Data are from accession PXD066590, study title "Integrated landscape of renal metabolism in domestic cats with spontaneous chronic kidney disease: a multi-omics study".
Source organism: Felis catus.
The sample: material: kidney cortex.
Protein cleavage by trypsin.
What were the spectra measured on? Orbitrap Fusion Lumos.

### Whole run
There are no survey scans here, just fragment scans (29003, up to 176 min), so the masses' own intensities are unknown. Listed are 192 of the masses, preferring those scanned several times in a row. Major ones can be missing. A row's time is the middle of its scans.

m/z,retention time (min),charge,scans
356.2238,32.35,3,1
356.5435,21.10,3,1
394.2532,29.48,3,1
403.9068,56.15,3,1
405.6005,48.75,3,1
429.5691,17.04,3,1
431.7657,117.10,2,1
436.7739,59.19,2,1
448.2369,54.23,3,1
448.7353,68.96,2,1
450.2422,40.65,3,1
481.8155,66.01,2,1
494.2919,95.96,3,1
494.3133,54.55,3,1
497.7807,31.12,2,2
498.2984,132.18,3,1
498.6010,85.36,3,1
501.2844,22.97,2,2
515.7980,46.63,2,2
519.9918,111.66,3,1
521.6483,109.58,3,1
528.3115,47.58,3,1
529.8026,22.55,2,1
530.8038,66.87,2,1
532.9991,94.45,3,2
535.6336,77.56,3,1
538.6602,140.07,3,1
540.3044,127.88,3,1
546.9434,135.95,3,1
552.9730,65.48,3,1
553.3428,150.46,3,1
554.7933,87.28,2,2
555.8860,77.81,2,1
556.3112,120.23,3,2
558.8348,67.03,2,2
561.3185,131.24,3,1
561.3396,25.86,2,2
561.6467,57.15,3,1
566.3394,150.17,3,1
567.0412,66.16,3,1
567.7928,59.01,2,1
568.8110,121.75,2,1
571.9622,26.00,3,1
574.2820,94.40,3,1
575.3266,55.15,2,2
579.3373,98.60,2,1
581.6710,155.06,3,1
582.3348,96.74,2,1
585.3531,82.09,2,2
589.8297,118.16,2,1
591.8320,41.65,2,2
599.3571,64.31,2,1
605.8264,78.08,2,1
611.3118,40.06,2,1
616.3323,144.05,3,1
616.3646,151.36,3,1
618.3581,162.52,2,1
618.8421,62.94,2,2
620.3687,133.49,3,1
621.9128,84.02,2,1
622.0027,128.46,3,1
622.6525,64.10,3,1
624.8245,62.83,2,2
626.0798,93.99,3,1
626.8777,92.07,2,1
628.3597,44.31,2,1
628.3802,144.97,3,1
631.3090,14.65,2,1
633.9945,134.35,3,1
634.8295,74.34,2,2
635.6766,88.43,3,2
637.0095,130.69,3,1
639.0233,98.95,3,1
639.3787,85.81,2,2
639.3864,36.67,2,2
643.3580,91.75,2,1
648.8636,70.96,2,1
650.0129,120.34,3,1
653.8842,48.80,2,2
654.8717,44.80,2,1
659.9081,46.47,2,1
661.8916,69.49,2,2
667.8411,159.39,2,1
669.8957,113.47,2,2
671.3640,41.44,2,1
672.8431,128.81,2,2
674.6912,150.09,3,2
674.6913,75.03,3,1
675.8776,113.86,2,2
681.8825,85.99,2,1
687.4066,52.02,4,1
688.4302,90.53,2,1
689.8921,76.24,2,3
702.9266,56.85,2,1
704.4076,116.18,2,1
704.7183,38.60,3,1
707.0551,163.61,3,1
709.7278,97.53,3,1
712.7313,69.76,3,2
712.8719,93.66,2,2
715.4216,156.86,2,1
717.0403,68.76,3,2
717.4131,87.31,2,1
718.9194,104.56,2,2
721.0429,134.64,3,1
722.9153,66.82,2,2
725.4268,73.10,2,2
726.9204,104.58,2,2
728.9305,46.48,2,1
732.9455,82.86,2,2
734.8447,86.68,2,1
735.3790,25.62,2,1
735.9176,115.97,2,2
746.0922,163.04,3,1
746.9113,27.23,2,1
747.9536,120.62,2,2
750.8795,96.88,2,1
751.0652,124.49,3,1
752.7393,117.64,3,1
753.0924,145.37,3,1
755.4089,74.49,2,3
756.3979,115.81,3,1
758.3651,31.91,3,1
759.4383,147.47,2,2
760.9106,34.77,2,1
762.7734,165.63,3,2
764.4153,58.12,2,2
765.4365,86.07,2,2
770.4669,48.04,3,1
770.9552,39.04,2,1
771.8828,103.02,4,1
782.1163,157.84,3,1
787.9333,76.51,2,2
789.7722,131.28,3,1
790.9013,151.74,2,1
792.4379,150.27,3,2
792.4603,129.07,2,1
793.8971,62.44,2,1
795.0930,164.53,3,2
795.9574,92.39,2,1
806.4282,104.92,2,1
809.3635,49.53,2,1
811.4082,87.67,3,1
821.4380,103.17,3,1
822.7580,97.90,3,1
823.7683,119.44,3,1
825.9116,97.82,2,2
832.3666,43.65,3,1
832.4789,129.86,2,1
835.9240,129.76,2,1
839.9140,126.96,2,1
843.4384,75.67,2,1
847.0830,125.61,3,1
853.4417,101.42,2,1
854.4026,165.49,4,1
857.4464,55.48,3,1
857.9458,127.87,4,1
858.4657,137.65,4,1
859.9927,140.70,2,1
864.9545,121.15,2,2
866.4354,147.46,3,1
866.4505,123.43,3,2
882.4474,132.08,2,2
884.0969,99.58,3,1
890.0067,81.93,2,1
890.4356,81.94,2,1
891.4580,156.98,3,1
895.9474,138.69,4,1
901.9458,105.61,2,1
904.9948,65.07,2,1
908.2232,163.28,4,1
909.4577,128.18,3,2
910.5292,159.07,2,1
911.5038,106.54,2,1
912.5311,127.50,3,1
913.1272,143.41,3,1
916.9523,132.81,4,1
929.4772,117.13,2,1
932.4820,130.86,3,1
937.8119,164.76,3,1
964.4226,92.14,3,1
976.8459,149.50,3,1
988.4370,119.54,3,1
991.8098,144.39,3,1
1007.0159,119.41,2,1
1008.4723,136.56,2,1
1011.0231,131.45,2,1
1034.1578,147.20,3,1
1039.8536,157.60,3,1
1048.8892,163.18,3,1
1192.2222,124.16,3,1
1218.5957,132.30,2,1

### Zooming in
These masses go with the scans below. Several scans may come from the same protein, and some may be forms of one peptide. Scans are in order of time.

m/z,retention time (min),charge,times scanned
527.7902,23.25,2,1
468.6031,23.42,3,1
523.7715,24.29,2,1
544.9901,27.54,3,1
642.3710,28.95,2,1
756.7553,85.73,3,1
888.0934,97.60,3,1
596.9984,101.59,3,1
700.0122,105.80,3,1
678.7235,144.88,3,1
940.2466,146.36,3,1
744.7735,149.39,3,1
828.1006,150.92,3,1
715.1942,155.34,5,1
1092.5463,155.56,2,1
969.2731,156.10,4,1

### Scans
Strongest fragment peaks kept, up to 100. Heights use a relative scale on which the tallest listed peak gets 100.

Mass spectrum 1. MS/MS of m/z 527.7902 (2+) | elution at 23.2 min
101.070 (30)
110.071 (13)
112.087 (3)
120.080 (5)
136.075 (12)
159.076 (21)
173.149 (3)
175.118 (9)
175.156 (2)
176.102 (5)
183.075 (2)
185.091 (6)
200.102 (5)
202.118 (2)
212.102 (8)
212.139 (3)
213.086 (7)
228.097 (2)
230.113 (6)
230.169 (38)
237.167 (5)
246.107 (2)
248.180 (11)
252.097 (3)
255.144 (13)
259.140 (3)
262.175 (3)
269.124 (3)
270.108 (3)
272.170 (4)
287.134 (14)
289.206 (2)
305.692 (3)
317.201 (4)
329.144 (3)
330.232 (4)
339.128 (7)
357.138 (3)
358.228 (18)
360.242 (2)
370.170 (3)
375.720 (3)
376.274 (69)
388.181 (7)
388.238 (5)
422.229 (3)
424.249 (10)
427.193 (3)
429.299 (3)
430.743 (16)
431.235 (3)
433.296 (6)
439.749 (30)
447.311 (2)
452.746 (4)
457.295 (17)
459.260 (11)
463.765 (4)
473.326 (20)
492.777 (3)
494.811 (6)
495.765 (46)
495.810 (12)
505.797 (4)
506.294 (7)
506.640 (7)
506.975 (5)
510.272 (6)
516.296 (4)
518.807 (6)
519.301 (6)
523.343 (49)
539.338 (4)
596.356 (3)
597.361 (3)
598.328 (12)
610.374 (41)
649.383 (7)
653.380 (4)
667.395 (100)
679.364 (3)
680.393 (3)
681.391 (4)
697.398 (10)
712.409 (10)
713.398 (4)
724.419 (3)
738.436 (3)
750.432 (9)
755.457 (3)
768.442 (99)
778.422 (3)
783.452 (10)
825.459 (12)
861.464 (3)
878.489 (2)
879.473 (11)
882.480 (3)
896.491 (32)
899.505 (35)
Identified fragments: {"y1+ +K(+229.16)": 376.27, "y2+ +F": 523.34, "y3+ +S": 610.37, "y4+ +G": 667.40, "y5+ +T": 768.44, "b2+ +SA": 159.08, "b3+ +Q": 287.13, "b4+ +T": 388.18, "y4-H2O+": 649.38, "y5-H2O+": 750.43, "y5-H2O++": 375.72, "y6-H2O+": 878.49, "y6-NH3+": 879.47, "y6-H2O++": 439.75, "b3-H2O+": 269.12, "b3-NH3+": 270.11, "b4-H2O+": 370.17, "b5-H2O+": 427.19, "a3+": 259.14, "internal-AQ": 200.10, "internal-QT-CO": 202.12, "internal-QT-H2O": 212.10, "internal-TGS-H2O": 228.10, "internal-QT": 230.11, "internal-TGS": 246.11, "immonium Q": 101.07, "immonium F": 120.08, "tag ion": 230.17}
Best candidate: SAQTGSFK(+229.16)
Confidence in the match: confident, 99%

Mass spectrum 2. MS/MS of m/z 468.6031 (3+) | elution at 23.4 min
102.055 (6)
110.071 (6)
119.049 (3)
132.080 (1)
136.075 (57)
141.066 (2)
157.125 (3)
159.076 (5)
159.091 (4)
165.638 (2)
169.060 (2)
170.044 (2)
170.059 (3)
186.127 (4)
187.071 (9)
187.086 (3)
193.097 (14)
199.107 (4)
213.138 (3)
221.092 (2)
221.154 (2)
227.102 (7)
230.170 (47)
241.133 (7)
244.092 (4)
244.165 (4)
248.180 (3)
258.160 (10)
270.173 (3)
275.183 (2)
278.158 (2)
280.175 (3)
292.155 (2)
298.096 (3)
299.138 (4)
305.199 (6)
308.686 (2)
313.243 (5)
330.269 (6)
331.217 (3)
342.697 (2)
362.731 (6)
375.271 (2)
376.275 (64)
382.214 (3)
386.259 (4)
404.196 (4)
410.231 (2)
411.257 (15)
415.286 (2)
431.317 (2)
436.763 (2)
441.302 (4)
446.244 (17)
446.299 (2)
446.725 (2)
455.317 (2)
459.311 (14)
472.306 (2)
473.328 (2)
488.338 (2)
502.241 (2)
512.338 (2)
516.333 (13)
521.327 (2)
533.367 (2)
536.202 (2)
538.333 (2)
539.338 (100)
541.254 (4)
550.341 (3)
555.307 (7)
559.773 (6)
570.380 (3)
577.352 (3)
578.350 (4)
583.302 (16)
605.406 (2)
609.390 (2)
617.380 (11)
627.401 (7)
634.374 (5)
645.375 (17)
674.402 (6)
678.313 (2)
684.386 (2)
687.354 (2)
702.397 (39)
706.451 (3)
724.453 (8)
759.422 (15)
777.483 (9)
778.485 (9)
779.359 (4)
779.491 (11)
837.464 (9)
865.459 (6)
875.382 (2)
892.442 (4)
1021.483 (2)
Identified fragments: {"y1+ +K(+229.16)": 376.28, "y2+ +Y": 539.34, "y2++": 270.17, "y4+ +GY": 759.42, "b2+ +K(+229.16)T": 459.31, "b3+ +G": 516.33, "b4+ +E": 645.38, "b5+ +G": 702.40, "b6+ +Y": 865.46, "y2-H2O+": 521.33, "b2-H2O+": 441.30, "b2-H2O++": 221.15, "b5-H2O+": 684.39, "b5-H2O++": 342.70, "a1+": 330.27, "a2+": 431.32, "a3+": 488.34, "a4+": 617.38, "a5+": 674.40, "a6+": 837.46, "internal-TG-H2O": 141.07, "internal-TG": 159.08, "internal-GE-H2O": 169.06, "internal-GE": 187.07, "internal-GY-CO": 193.10, "internal-GY": 221.09, "internal-GEG": 244.09, "immonium E": 102.06, "immonium Y": 136.08, "tag ion": 230.17}
Best candidate: K(+229.16)TGEGYYK(+229.16)
Confidence in the match: leaning, 75%
Not ruled out: another sequence or form - doubtful, 25%

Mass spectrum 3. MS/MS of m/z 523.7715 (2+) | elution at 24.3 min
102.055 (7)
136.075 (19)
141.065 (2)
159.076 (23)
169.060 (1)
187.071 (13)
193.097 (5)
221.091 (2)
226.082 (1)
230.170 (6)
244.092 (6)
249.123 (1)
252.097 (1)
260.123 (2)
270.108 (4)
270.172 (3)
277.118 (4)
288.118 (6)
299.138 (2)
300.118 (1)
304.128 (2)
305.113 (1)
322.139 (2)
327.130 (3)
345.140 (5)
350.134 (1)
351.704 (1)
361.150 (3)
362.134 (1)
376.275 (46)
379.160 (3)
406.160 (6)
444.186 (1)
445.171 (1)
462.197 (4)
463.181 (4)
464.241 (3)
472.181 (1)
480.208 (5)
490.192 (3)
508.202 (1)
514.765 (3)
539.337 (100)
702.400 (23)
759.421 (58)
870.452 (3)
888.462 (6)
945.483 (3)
Identified fragments: {"y1+ +K(+229.16)": 376.28, "y2+ +Y": 539.34, "y3+ +Y": 702.40, "y4+ +G": 759.42, "y5+ +E": 888.46, "y6+ +G": 945.48, "b2+ +TG": 159.08, "b3+ +E": 288.12, "b4+ +G": 345.14, "b5+ +Y": 508.20, "y5-H2O+": 870.45, "y6-H2O++": 464.24, "b2-H2O+": 141.07, "b3-H2O+": 270.11, "b4-H2O+": 327.13, "b5-H2O+": 490.19, "a3+": 260.12, "a5+": 480.21, "parent-H2O++": 514.77, "internal-GE-H2O": 169.06, "internal-GE": 187.07, "internal-GY-CO": 193.10, "internal-GY": 221.09, "internal-GEG-H2O": 226.08, "internal-GEG": 244.09, "internal-EGY": 350.13, "immonium E": 102.06, "immonium Y": 136.08, "tag ion": 230.17}
Best candidate: TGEGYYK(+229.16)
Confidence in the match: confident, 99%

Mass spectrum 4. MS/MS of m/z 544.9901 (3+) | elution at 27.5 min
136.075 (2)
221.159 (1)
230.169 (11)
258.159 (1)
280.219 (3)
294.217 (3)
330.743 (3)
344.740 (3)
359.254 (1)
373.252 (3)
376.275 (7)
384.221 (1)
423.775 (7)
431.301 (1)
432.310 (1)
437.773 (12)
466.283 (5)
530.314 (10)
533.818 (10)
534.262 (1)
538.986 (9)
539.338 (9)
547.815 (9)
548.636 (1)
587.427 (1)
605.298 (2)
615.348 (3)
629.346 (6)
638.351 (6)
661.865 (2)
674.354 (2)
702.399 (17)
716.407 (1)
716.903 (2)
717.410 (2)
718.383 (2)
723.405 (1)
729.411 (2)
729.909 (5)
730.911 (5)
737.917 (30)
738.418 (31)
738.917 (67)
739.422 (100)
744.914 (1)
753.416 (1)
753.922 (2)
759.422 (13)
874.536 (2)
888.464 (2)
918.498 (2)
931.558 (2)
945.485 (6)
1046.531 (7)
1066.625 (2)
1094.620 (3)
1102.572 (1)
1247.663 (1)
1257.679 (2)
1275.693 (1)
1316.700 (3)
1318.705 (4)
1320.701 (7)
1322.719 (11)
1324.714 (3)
Compared with scan 3, this peptide measures about 586.42 Da heavier. Shared peaks include scan 3's y1+, y2+, y3+, y4+, y5+ and y6+. Shifted by that mass: scan 3's b3+ to 874.54 (b4+ here), b4+ to 931.56 (b5+ here), b5+ to 1094.62 (b6+ here).
Identified fragments: {"y1+ +K(+229.16)": 376.28, "y2+ +Y": 539.34, "y3+ +Y": 702.40, "y4+ +G": 759.42, "y5+ +E": 888.46, "y6+ +G": 945.49, "y7+ +T": 1046.53, "b1+ +(+229.16)-K(+229.16)": 587.43, "b1++": 294.22, "b2++ +T": 344.74, "b3++ +G": 373.25, "b4+ +E": 874.54, "b4++": 437.77, "b5+ +G": 931.56, "b5++": 466.28, "b6+ +Y": 1094.62, "b6++": 547.82, "b7+ +Y": 1257.68, "b7++": 629.35, "a6+": 1066.63, "parent-H2O+++": 538.99, "immonium Y": 136.08, "tag ion": 230.17}
Best candidate: (+229.16)-K(+229.16)TGEGYYK(+229.16)
Confidence in the match: confident, 99%

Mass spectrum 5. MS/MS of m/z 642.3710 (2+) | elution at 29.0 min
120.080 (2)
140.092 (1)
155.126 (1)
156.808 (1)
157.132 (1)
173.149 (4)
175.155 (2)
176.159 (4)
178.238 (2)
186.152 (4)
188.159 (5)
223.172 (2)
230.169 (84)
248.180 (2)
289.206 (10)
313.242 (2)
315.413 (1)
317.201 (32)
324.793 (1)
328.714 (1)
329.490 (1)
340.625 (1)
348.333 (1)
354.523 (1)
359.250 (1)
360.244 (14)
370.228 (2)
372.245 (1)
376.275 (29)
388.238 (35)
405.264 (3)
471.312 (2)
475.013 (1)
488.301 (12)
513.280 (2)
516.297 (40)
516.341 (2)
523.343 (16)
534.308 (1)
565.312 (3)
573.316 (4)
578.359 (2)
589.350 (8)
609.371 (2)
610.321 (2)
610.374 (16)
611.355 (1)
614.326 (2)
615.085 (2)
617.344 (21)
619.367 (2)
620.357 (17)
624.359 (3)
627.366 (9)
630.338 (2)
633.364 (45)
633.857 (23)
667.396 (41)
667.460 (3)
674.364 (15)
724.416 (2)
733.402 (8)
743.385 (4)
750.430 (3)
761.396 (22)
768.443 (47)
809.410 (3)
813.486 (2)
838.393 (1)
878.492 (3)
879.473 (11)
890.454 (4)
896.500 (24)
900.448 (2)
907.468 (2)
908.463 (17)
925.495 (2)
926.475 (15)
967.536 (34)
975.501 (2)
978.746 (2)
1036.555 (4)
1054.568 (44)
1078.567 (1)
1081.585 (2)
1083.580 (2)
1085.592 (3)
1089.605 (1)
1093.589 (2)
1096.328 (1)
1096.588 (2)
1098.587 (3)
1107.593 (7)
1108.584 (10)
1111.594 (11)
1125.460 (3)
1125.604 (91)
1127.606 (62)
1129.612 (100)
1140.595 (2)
Compared with scan 1, this peptide measures about 229.16 Da heavier. The peaks in common include scan 1's y1+, y2+, y3+, y4+ and y5+. Moved by the same mass: that scan's b2+ to 388.24, b3+ to 516.30, b4+ to 617.34.
Identified fragments: {"y1+ +K(+229.16)": 376.28, "y2+ +F": 523.34, "y3+ +S": 610.37, "y4+ +G": 667.40, "y5+ +T": 768.44, "y6+ +Q": 896.50, "y7+ +A": 967.54, "b1+ +(+229.16)-S": 317.20, "b2+ +A": 388.24, "b3+ +Q": 516.30, "b4+ +T": 617.34, "b5+ +G": 674.36, "b6+ +S": 761.40, "b7+ +F": 908.46, "y1-NH3+": 359.25, "y5-H2O+": 750.43, "y6-H2O+": 878.49, "y6-NH3+": 879.47, "b2-H2O+": 370.23, "b6-H2O+": 743.39, "b7-H2O+": 890.45, "a1+": 289.21, "a2+": 360.24, "a3+": 488.30, "a4+": 589.35, "a6+": 733.40, "parent-H2O++": 633.36, "parent-NH3++": 633.86, "immonium F": 120.08, "tag ion": 230.17}
Best candidate: (+229.16)-SAQTGSFK(+229.16)
Confidence in the match: confident, 99%

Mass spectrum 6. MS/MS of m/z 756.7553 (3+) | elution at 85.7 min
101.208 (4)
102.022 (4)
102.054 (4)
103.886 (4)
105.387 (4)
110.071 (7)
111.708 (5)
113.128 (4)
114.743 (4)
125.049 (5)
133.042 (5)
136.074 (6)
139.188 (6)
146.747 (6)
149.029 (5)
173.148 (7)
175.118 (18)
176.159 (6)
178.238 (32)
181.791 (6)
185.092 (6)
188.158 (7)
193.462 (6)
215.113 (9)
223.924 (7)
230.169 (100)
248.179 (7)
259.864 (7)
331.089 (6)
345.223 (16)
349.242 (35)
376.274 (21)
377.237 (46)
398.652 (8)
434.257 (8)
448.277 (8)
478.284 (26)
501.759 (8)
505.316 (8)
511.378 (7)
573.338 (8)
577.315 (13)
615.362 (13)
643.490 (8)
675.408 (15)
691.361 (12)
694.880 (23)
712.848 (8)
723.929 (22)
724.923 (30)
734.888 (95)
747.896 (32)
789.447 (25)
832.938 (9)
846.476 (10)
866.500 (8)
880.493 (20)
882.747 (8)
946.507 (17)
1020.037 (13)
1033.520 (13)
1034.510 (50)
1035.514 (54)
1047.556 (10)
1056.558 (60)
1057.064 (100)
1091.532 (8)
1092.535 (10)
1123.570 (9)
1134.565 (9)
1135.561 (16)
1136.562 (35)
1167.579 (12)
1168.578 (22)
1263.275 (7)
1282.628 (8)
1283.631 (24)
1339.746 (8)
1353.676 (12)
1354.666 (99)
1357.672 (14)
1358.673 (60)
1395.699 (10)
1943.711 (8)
Identified fragments: {"y1+ +K(+229.16)": 376.27, "y2+ +E": 505.32, "y5+ +EFV": 880.49, "y8+ +AGD": 1123.57, "y10++ +PK(+229.16)": 789.45, "y11++ +N": 846.48, "y13++ +AE": 946.51, "b1+ +(+229.16)-F": 377.24, "b2+ +A": 448.28, "b3+ +E": 577.32, "b4+ +N": 691.36, "b6++ +PK(+229.16)": 573.34, "b9++ +AGD": 694.88, "b11++ +EF": 832.94, "y7-NH3+": 1035.51, "a1+": 349.24, "immonium E": 102.05, "tag ion": 230.17}
Best candidate: (+229.16)-FAENPK(+229.16)AGDEFVEK(+229.16)
Confidence in the match: confident, 99%

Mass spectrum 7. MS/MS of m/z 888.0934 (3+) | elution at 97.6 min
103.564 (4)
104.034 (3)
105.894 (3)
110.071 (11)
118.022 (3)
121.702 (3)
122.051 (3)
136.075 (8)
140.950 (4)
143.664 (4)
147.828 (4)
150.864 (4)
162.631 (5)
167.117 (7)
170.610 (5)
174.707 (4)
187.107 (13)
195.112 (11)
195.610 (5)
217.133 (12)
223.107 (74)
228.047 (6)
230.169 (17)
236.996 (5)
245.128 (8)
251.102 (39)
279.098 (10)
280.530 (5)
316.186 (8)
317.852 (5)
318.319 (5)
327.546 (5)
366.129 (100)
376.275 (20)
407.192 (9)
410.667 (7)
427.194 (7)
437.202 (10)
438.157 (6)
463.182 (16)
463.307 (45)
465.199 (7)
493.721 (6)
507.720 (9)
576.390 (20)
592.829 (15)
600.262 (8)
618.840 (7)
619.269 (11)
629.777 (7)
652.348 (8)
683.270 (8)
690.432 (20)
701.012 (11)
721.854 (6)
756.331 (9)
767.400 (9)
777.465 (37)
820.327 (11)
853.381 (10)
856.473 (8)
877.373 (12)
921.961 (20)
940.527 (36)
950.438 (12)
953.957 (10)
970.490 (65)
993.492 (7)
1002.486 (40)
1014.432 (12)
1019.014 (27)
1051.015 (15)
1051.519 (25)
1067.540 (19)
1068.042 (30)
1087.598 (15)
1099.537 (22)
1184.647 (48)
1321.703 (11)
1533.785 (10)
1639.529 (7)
Identified fragments: {"y1+ +K(+229.16)": 376.28, "y2+ +S": 463.31, "y3+ +I": 576.39, "y4+ +N": 690.43, "y5+ +S": 777.47, "y6+ +Y": 940.53, "y7+ +F": 1087.60, "y8+ +P": 1184.65, "y8++": 592.83, "y9+ +H": 1321.70, "y11+ +PD": 1533.79, "y11++": 767.40, "y14++ +PM(+15.99)E": 953.96, "y15++ +P": 1002.49, "y16++ +P": 1051.02, "y17++ +P": 1099.54, "b2+ +SY": 251.10, "b3+ +D": 366.13, "b4+ +V": 465.20, "y9-H2O++": 652.35, "y14-CH4SO++": 921.96, "y15-CH4SO++": 970.49, "y16-CH4SO++": 1019.01, "y17-CH4SO++": 1067.54, "a2+": 223.11, "a4+": 437.20, "internal-PP-CO": 167.12, "internal-PP": 195.11, "internal-PF-CO": 217.13, "internal-PF": 245.13, "internal-YD": 279.10, "internal-PPM(+15.99)EPD": 683.27, "immonium H": 110.07, "immonium Y": 136.08, "tag ion": 230.17, "y16++ M+1": 1051.52, "y17-CH4SO++ M+1": 1068.04}
Best candidate: SYDVPPPPM(+15.99)EPDHPFYSNISK(+229.16)
Confidence in the match: confident, 98%

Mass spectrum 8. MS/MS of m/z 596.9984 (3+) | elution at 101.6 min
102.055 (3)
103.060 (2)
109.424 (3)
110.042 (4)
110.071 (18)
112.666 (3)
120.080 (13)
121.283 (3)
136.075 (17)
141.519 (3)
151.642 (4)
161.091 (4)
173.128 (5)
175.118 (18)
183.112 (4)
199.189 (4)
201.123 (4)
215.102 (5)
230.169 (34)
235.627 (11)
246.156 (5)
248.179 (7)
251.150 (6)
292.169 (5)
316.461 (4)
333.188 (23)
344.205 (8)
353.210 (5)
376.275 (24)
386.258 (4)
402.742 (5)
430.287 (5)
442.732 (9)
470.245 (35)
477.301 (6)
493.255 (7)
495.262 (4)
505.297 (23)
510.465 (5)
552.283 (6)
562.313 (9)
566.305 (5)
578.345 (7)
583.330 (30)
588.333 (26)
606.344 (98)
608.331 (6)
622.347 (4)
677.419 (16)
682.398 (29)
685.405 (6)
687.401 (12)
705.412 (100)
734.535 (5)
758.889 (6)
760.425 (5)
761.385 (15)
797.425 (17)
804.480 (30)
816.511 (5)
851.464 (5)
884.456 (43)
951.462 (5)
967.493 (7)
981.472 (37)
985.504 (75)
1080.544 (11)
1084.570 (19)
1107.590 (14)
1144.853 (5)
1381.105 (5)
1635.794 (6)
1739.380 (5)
Identified fragments: {"y1+ +R": 175.12, "y2+ +A": 246.16, "y3+ +S": 333.19, "y4+ +H": 470.25, "y4++": 235.63, "y5+ +L": 583.33, "y5++": 292.17, "y6+ +V": 682.40, "y7+ +D": 797.43, "y8+ +S": 884.46, "y8++": 442.73, "y9+ +T": 985.50, "y9++": 493.26, "y10+ +V": 1084.57, "b3+ +(+229.16)-AGF": 505.30, "b4+ +T": 606.34, "b5+ +V": 705.41, "b6+ +V": 804.48, "b9+ +TSD": 1107.59, "y5-NH3+": 566.31, "y9-H2O+": 967.49, "b4-H2O+": 588.33, "b5-H2O+": 687.40, "a3+": 477.30, "a4+": 578.35, "a5+": 677.42, "internal-TV-CO": 173.13, "internal-TV-H2O": 183.11, "internal-TV": 201.12, "internal-DV": 215.10, "internal-LH": 251.15, "immonium H": 110.07, "immonium F": 120.08, "tag ion": 230.17}
Best candidate: (+229.16)-AGFTVVTSDVLHSAR
Confidence in the match: confident, 99%

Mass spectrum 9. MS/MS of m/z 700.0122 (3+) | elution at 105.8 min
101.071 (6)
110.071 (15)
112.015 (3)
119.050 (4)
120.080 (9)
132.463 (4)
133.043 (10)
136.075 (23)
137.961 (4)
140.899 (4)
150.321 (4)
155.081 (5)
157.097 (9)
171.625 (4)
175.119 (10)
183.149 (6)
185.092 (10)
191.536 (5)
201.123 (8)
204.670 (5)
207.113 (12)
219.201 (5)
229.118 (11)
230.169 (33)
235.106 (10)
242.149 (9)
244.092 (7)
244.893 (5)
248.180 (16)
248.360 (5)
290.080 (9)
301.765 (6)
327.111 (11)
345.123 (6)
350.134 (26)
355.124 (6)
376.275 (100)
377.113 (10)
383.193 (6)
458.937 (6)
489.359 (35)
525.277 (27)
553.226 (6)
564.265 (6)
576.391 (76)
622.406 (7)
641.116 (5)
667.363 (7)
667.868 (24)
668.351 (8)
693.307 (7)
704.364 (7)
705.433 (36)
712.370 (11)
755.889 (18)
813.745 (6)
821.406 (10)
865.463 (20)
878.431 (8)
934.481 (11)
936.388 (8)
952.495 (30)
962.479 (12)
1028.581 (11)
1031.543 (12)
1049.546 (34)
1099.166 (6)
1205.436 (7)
Identified fragments: {"y1+ +K(+229.16)": 376.28, "y2+ +L": 489.36, "y3+ +S": 576.39, "y4+ +E": 705.43, "y5+ +C(+57.02)": 865.46, "y6+ +S": 952.50, "y7+ +P": 1049.55, "y7++": 525.28, "b2+ +YA": 235.11, "b3+ +D": 350.13, "b5+ +LT": 564.27, "b6+ +E": 693.31, "b8+ +DQ": 936.39, "y6-H2O+": 934.48, "y7-H2O+": 1031.54, "a2+": 207.11, "internal-PS-CO": 157.10, "internal-PS": 185.09, "internal-SL": 201.12, "internal-DL": 229.12, "internal-QL": 242.15, "internal-DQ": 244.09, "internal-C(+57.02)E": 290.08, "internal-PSC(+57.02)-H2O": 327.11, "internal-PSC(+57.02)": 345.12, "internal-SC(+57.02)E": 377.11, "immonium Q": 101.07, "immonium C(cam)": 133.04, "immonium Y": 136.08, "tag ion": 230.17}
Best candidate: YADLTEDQLPSC(+57.02)ESLK(+229.16)
Confidence in the match: confident, 99%

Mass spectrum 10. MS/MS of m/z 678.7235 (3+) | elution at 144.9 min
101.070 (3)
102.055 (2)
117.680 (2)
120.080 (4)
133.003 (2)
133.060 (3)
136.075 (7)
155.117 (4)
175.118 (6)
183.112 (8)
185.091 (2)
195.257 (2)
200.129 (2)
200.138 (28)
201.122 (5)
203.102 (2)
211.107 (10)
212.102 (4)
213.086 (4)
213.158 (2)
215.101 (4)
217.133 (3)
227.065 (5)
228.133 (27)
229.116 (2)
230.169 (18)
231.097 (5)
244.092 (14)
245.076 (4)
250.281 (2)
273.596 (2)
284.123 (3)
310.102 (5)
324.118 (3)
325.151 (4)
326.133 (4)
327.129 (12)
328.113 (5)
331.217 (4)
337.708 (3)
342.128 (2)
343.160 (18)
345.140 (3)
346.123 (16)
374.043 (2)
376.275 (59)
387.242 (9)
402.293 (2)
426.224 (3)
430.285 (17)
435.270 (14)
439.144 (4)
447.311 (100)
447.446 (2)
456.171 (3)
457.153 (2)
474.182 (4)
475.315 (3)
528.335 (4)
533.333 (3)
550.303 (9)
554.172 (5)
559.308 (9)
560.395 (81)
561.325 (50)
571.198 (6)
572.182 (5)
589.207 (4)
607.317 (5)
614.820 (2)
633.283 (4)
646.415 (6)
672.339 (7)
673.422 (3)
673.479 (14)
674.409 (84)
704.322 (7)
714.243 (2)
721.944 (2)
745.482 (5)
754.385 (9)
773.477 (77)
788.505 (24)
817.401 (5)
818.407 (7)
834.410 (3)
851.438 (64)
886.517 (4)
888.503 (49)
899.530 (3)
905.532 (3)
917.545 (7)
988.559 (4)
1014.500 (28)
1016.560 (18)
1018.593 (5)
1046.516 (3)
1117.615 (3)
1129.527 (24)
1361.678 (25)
Identified fragments: {"y1+ +K(+229.16)": 376.28, "y2+ +A": 447.31, "y3+ +L": 560.40, "y4+ +I": 673.48, "y5+ +D": 788.51, "y6+ +E": 917.55, "y7+ +T": 1018.59, "b1+ +(+229.16)-T": 331.22, "b2+ +V": 430.29, "b3+ +M": 561.33, "b4+ +L": 674.41, "b5+ +V": 773.48, "b6+ +D": 888.50, "b7+ +Q": 1016.56, "b8+ +T": 1117.62, "b10+ +ED": 1361.68, "y6-H2O+": 899.53, "a2+": 402.29, "a3+": 533.33, "a4+": 646.42, "a5+": 745.48, "internal-DI-CO": 201.12, "internal-TE-CO": 203.10, "internal-TE-H2O": 213.09, "internal-LV": 213.16, "internal-VD": 215.10, "internal-ED-H2O": 227.07, "internal-DI": 229.12, "internal-TE": 231.10, "internal-DQ": 244.09, "internal-ED": 245.08, "internal-DQT-H2O": 327.13, "internal-TED-H2O": 328.11, "internal-VDQ": 343.16, "internal-DQT": 345.14, "internal-TED": 346.12, "internal-DQTE": 474.18, "immonium Q": 101.07, "immonium E": 102.06, "tag ion": 230.17}
Best candidate: (+229.16)-TVMLVDQTEDILAK(+229.16)
Confidence in the match: confident, 99%

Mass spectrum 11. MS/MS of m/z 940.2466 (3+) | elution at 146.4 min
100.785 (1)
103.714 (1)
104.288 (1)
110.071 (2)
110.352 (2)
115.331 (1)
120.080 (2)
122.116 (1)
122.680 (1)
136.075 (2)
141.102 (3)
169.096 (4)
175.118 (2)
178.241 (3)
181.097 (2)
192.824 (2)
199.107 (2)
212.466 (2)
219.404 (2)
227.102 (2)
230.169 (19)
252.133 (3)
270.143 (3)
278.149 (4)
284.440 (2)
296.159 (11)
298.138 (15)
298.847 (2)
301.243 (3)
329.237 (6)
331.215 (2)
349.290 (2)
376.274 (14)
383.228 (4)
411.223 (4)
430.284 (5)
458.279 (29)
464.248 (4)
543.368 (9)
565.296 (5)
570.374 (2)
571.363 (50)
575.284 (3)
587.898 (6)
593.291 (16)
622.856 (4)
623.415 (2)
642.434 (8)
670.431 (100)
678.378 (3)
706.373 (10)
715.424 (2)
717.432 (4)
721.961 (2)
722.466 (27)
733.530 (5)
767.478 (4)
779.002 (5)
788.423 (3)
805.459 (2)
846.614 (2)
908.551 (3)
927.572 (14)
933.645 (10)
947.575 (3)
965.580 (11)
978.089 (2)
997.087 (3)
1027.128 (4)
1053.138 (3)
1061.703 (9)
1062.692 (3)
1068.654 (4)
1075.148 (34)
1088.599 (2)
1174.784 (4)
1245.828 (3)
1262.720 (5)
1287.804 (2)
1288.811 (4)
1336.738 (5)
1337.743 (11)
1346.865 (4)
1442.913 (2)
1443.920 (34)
Identified fragments: {"y1+ +K(+229.16)": 376.27, "y2+ +K(+229.16)": 733.53, "y3+ +L": 846.61, "y4+ +S": 933.65, "y5+ +Q": 1061.70, "y6+ +I": 1174.78, "y6++": 587.90, "y7+ +A": 1245.83, "y7++": 623.42, "y8+ +T": 1346.87, "y9+ +P": 1443.92, "y9++": 722.47, "y10++ +I": 779.00, "y13++ +PAE": 927.57, "y14++ +T": 978.09, "y16++ +PP": 1075.15, "b1+ +(+229.16)-V": 329.24, "b2+ +E": 458.28, "b3+ +L": 571.36, "b4+ +V": 670.43, "b5+ +P": 767.48, "b7+ +PT": 965.58, "b10+ +PAE": 1262.72, "b7-H2O+": 947.58, "a1+": 301.24, "a2+": 430.28, "a3+": 543.37, "a4+": 642.43, "internal-PA-CO": 141.10, "internal-PA": 169.10, "internal-PT-H2O": 181.10, "internal-PT": 199.11, "internal-TPA-H2O": 252.13, "internal-TPA": 270.14, "internal-PPT-H2O": 278.15, "internal-PPT": 296.16, "internal-PAE": 298.14, "internal-IPTA": 383.23, "internal-PAEI": 411.22, "internal-PPTPA": 464.25, "internal-PPTPAE": 593.29, "tag ion": 230.17}
Best candidate: (+229.16)-VELVPPTPAEIPTAIQSLK(+229.16)K(+229.16)
Confidence in the match: confident, 99%

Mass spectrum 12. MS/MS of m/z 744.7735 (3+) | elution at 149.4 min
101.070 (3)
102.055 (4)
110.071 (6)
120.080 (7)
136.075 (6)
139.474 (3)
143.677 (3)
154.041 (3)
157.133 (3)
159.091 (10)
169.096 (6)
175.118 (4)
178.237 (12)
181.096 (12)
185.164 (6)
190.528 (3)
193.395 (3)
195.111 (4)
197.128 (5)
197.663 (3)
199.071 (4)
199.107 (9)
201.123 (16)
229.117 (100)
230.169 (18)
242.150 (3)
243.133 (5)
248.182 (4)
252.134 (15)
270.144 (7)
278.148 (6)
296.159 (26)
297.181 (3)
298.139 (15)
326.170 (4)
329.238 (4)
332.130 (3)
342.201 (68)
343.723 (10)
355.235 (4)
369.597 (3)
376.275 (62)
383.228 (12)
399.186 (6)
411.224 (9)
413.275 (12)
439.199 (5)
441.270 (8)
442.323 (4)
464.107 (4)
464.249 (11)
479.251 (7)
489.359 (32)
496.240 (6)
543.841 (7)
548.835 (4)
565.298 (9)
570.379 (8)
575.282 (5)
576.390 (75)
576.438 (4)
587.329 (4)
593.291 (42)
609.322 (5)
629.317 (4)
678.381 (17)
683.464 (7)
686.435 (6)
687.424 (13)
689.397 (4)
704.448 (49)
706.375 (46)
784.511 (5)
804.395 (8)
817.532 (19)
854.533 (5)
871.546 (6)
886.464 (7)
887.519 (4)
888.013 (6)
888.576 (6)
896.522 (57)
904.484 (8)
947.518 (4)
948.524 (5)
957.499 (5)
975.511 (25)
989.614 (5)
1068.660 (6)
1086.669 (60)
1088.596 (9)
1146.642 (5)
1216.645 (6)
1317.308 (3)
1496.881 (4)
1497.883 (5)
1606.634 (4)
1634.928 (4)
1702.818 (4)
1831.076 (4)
Identified fragments: {"y1+ +K(+229.16)": 376.28, "y2+ +L": 489.36, "y3+ +S": 576.39, "y4+ +Q": 704.45, "y5+ +I": 817.53, "y6+ +A": 888.58, "y7+ +T": 989.61, "y8+ +P": 1086.67, "y8++": 543.84, "y12+": 1496.88, "y15++ +PPT": 896.52, "b2+ +VE": 229.12, "b3+ +L": 342.20, "b4+ +V": 441.27, "b11+": 1146.64, "y4-H2O+": 686.44, "y4-NH3+": 687.42, "y4-H2O++": 343.72, "y6-NH3+": 871.55, "y8-H2O+": 1068.66, "y15-H2O++": 887.52, "y15-NH3++": 888.01, "a2+": 201.12, "a4+": 413.28, "internal-PA": 169.10, "internal-PT-H2O": 181.10, "internal-PP": 195.11, "internal-VP": 197.13, "internal-PT": 199.11, "internal-IQ": 242.15, "internal-EL": 243.13, "internal-TPA-H2O": 252.13, "internal-TPA": 270.14, "internal-PPT-H2O": 278.15, "internal-PPT": 296.16, "internal-PAE": 298.14, "internal-IPTA": 383.23, "internal-TPAE": 399.19, "internal-PAEI": 411.22, "internal-PPTPA": 464.25, "internal-PTPAE": 496.24, "internal-PPTPAE": 593.29, "internal-PTPAEI": 609.32, "immonium Q": 101.07, "immonium E": 102.06, "tag ion": 230.17, "y12+ M+1": 1497.88}
Best candidate: VELVPPTPAEIPTAIQSLK(+229.16)
Confidence in the match: confident, 99%

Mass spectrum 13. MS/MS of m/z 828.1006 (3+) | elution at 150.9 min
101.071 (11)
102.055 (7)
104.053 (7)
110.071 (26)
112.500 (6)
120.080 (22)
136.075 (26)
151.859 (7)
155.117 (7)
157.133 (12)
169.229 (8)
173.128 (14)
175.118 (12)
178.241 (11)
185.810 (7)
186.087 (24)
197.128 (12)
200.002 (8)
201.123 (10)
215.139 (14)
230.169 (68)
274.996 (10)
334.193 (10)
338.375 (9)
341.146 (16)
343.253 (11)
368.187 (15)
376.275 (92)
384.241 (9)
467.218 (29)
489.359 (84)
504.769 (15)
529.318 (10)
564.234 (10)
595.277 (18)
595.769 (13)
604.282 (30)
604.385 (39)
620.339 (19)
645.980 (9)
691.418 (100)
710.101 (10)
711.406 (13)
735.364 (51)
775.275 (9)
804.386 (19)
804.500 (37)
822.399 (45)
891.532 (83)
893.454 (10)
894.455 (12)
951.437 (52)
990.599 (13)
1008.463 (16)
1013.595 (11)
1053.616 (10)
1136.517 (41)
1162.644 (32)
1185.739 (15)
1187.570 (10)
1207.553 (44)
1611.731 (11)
Identified fragments: {"y1+ +K(+229.16)": 376.28, "y2+ +L": 489.36, "y3+ +D": 604.39, "y4+ +S": 691.42, "y5+ +I": 804.50, "y6+ +S": 891.53, "y7+ +V": 990.60, "y9+ +DG": 1162.64, "b3+ +(+229.16)-GWF": 620.34, "b4+ +D": 735.36, "b5+ +S": 822.40, "b6+ +E": 951.44, "b7+ +G": 1008.46, "b8+ +Q": 1136.52, "b9+ +A": 1207.55, "b5-H2O+": 804.39, "internal-SI-CO": 173.13, "internal-GQ": 186.09, "internal-SI": 201.12, "immonium Q": 101.07, "immonium E": 102.06, "immonium F": 120.08, "tag ion": 230.17}
Best candidate: (+229.16)-GWFDSEGQALDGVSISDLK(+229.16)
Confidence in the match: confident, 99%

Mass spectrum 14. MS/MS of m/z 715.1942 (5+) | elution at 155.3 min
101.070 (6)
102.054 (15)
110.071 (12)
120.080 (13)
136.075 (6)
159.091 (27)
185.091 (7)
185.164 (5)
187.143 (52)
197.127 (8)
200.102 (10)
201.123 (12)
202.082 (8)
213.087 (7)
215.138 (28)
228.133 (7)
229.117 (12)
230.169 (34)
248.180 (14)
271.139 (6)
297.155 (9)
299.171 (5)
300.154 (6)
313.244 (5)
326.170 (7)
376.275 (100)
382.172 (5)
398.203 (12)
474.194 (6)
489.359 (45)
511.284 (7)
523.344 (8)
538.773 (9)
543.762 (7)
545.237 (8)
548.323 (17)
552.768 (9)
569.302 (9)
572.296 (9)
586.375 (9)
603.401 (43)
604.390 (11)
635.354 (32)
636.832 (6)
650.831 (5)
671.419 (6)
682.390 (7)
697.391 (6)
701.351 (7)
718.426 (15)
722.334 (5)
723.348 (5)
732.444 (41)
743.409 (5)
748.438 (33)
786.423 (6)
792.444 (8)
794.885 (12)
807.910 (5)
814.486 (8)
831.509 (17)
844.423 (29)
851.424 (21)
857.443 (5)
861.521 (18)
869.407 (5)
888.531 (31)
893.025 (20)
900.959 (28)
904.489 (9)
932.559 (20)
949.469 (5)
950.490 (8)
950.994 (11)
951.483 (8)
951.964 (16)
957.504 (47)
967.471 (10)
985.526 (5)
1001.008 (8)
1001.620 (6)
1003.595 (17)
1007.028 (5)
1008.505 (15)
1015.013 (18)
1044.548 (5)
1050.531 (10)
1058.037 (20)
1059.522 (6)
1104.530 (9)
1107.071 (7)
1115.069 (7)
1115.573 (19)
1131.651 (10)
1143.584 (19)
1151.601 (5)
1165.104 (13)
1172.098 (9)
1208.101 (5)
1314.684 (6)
Identified fragments: {"y1+ +K(+229.16)": 376.28, "y2+ +L": 489.36, "y3+ +N": 603.40, "y4+ +E": 732.44, "y5+ +V": 831.51, "b17++": 950.99, "b20++ +TDL": 1115.57, "b21++ +V": 1165.10, "b24++ +VEA": 1314.68, "y3-NH3+": 586.38, "y5-NH3+": 814.49, "internal-VEA": 300.15, "immonium E": 102.05, "immonium H": 110.07, "tag ion": 230.17}
Best candidate: (+229.16)-TLNSISTSTDAASVVHSTDLVVEAIVENLK(+229.16)
Confidence in the match: fairly confident, 90%

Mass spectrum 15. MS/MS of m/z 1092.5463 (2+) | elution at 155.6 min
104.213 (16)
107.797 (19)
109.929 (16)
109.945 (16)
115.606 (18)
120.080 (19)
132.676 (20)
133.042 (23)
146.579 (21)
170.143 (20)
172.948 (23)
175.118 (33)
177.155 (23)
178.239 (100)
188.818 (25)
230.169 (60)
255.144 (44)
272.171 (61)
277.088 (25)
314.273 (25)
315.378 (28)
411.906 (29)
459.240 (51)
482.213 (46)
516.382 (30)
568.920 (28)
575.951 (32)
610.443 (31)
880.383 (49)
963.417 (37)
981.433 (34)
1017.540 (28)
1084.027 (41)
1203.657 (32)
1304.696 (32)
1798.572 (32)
Identified fragments: {"y1+ +R": 175.12, "y2+ +P": 272.17, "y10+": 1203.66, "y11+ +T": 1304.70, "b2+ +(+229.16)-ND": 459.24, "b5+ +EYE": 880.38, "b6+ +T": 981.43, "y2-NH3+": 255.14, "b6-H2O+": 963.42, "parent-NH3++": 1084.03, "immonium F": 120.08, "tag ion": 230.17}
Best candidate: (+229.16)-NDEYETLFNMVVEVPR
Confidence in the match: fairly confident, 90%

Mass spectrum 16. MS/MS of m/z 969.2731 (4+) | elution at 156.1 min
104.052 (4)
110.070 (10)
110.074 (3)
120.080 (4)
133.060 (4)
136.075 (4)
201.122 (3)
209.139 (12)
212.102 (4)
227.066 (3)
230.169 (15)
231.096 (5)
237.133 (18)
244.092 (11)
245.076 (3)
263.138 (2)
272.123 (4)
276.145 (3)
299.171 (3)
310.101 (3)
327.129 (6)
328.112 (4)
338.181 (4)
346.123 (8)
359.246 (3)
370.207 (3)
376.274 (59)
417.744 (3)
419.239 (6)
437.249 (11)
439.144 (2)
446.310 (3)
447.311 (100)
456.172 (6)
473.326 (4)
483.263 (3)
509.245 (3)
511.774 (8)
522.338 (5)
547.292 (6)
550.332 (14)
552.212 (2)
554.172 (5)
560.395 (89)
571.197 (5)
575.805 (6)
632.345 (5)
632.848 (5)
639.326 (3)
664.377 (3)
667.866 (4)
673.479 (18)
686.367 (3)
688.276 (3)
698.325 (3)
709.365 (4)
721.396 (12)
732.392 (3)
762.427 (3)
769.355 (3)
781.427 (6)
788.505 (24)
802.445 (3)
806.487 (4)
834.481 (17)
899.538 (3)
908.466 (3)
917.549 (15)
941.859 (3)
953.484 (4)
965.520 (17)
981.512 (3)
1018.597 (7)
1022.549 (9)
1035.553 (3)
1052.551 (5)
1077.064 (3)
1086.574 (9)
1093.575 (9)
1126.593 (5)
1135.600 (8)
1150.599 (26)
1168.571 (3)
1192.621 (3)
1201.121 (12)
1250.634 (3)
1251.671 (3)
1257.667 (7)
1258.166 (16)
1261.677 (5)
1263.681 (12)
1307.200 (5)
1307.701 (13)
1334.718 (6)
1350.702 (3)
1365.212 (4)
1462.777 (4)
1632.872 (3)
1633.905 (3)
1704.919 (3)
Relative to scan 10, the neutral mass is about 1839.91 Da heavier. Recurring here: that scan's y1+, y2+, y3+, y4+, y5+, y6+ and y7+.
Identified fragments: {"y1+ +K(+229.16)": 376.27, "y2+ +A": 447.31, "y3+ +L": 560.40, "y4+ +I": 673.48, "y5+ +D": 788.51, "y6+ +E": 917.55, "y7+ +T": 1018.60, "y9+ +DQ": 1261.68, "b2+ +HV": 237.13, "b3+ +T": 338.18, "b4+ +V": 437.25, "b5+ +I": 550.33, "b7+ +GG": 664.38, "b8+ +G": 721.40, "b9+ +L": 834.48, "b9++": 417.74, "b10+ +M": 965.52, "b10++": 483.26, "b11+ +G": 1022.55, "b11++": 511.77, "b12+ +A": 1093.58, "b12++": 547.29, "b13+ +G": 1150.60, "b13++": 575.81, "b14+ +I": 1263.68, "b14++": 632.35, "b15+ +A": 1334.72, "b15++": 667.87, "b16+ +Q": 1462.78, "b17++ +V": 781.43, "b18+ +A": 1632.87, "b23++": 1035.55, "b25++ +TV": 1135.60, "b26++ +M": 1201.12, "b27++ +L": 1257.67, "b28++ +V": 1307.20, "y1-NH3+": 359.25, "y6-H2O+": 899.54, "b4-H2O+": 419.24, "b24-H2O++": 1077.06, "b25-H2O++": 1126.59, "a2+": 209.14, "a5+": 522.34, "a9+": 806.49, "internal-VT": 201.12, "internal-ED-H2O": 227.07, "internal-TE": 231.10, "internal-DQ": 244.09, "internal-ED": 245.08, "internal-AQV": 299.17, "internal-TED-H2O": 328.11, "internal-TED": 346.12, "internal-GIAQ": 370.21, "immonium M": 104.05, "immonium H": 110.07, "tag ion": 230.17, "b14++ M+1": 632.85, "b27++ M+1": 1258.17, "b28++ M+1": 1307.70}
Best candidate: HVTVIGGGLMGAGIAQVAAATGHTVMLVDQTEDILAK(+229.16)
Confidence in the match: confident, 99%

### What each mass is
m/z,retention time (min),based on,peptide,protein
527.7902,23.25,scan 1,SAQTGSFK(+229.16),ATP5MG
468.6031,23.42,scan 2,K(+229.16)TGEGYYK(+229.16) (uncertain),"HADH, if the peptide is right"
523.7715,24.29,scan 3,TGEGYYK(+229.16),HADH
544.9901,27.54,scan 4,(+229.16)-K(+229.16)TGEGYYK(+229.16),HADH
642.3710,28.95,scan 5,(+229.16)-SAQTGSFK(+229.16),ATP5MG
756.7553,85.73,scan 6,(+229.16)-FAENPK(+229.16)AGDEFVEK(+229.16),HADH
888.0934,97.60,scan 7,SYDVPPPPM(+15.99)EPDHPFYSNISK(+229.16),PGAM1
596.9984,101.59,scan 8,(+229.16)-AGFTVVTSDVLHSAR,FCSK
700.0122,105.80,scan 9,YADLTEDQLPSC(+57.02)ESLK(+229.16),PGAM1
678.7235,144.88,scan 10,(+229.16)-TVMLVDQTEDILAK(+229.16),HADH
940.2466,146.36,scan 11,(+229.16)-VELVPPTPAEIPTAIQSLK(+229.16)K(+229.16),ATP5MG
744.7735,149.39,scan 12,VELVPPTPAEIPTAIQSLK(+229.16),ATP5MG
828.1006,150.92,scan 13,(+229.16)-GWFDSEGQALDGVSISDLK(+229.16),RPA1
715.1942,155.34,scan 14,(+229.16)-TLNSISTSTDAASVVHSTDLVVEAIVENLK(+229.16),HADH
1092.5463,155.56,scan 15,(+229.16)-NDEYETLFNMVVEVPR,PPA2
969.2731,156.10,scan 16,HVTVIGGGLMGAGIAQVAAATGHTVMLVDQTEDILAK(+229.16),HADH

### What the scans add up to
- Scans 1, 5, 11 and 12: 3 peptides of ATP synthase F(0) complex subunit g, mitochondrial (ATP5MG, A0ABI7Y1K6). These scans cover residues 36-55 and 59-66 of its 103 residues.
- Scans 3, 4, 6, 10, 14 and 16: 6 peptides of 3-hydroxyacyl-CoA dehydrogenase (HADH, A0ABI7YC58). These scans cover residues 29-65, 82-125 and 305-312 of its 314 residues. Scan 2 may belong here too.
- Scans 7 and 9: 2 peptides of Phosphoglycerate mutase (PGAM1, A0ABI7Y6N8). These scans cover residues 196-216 and 220-235 of its 332 residues.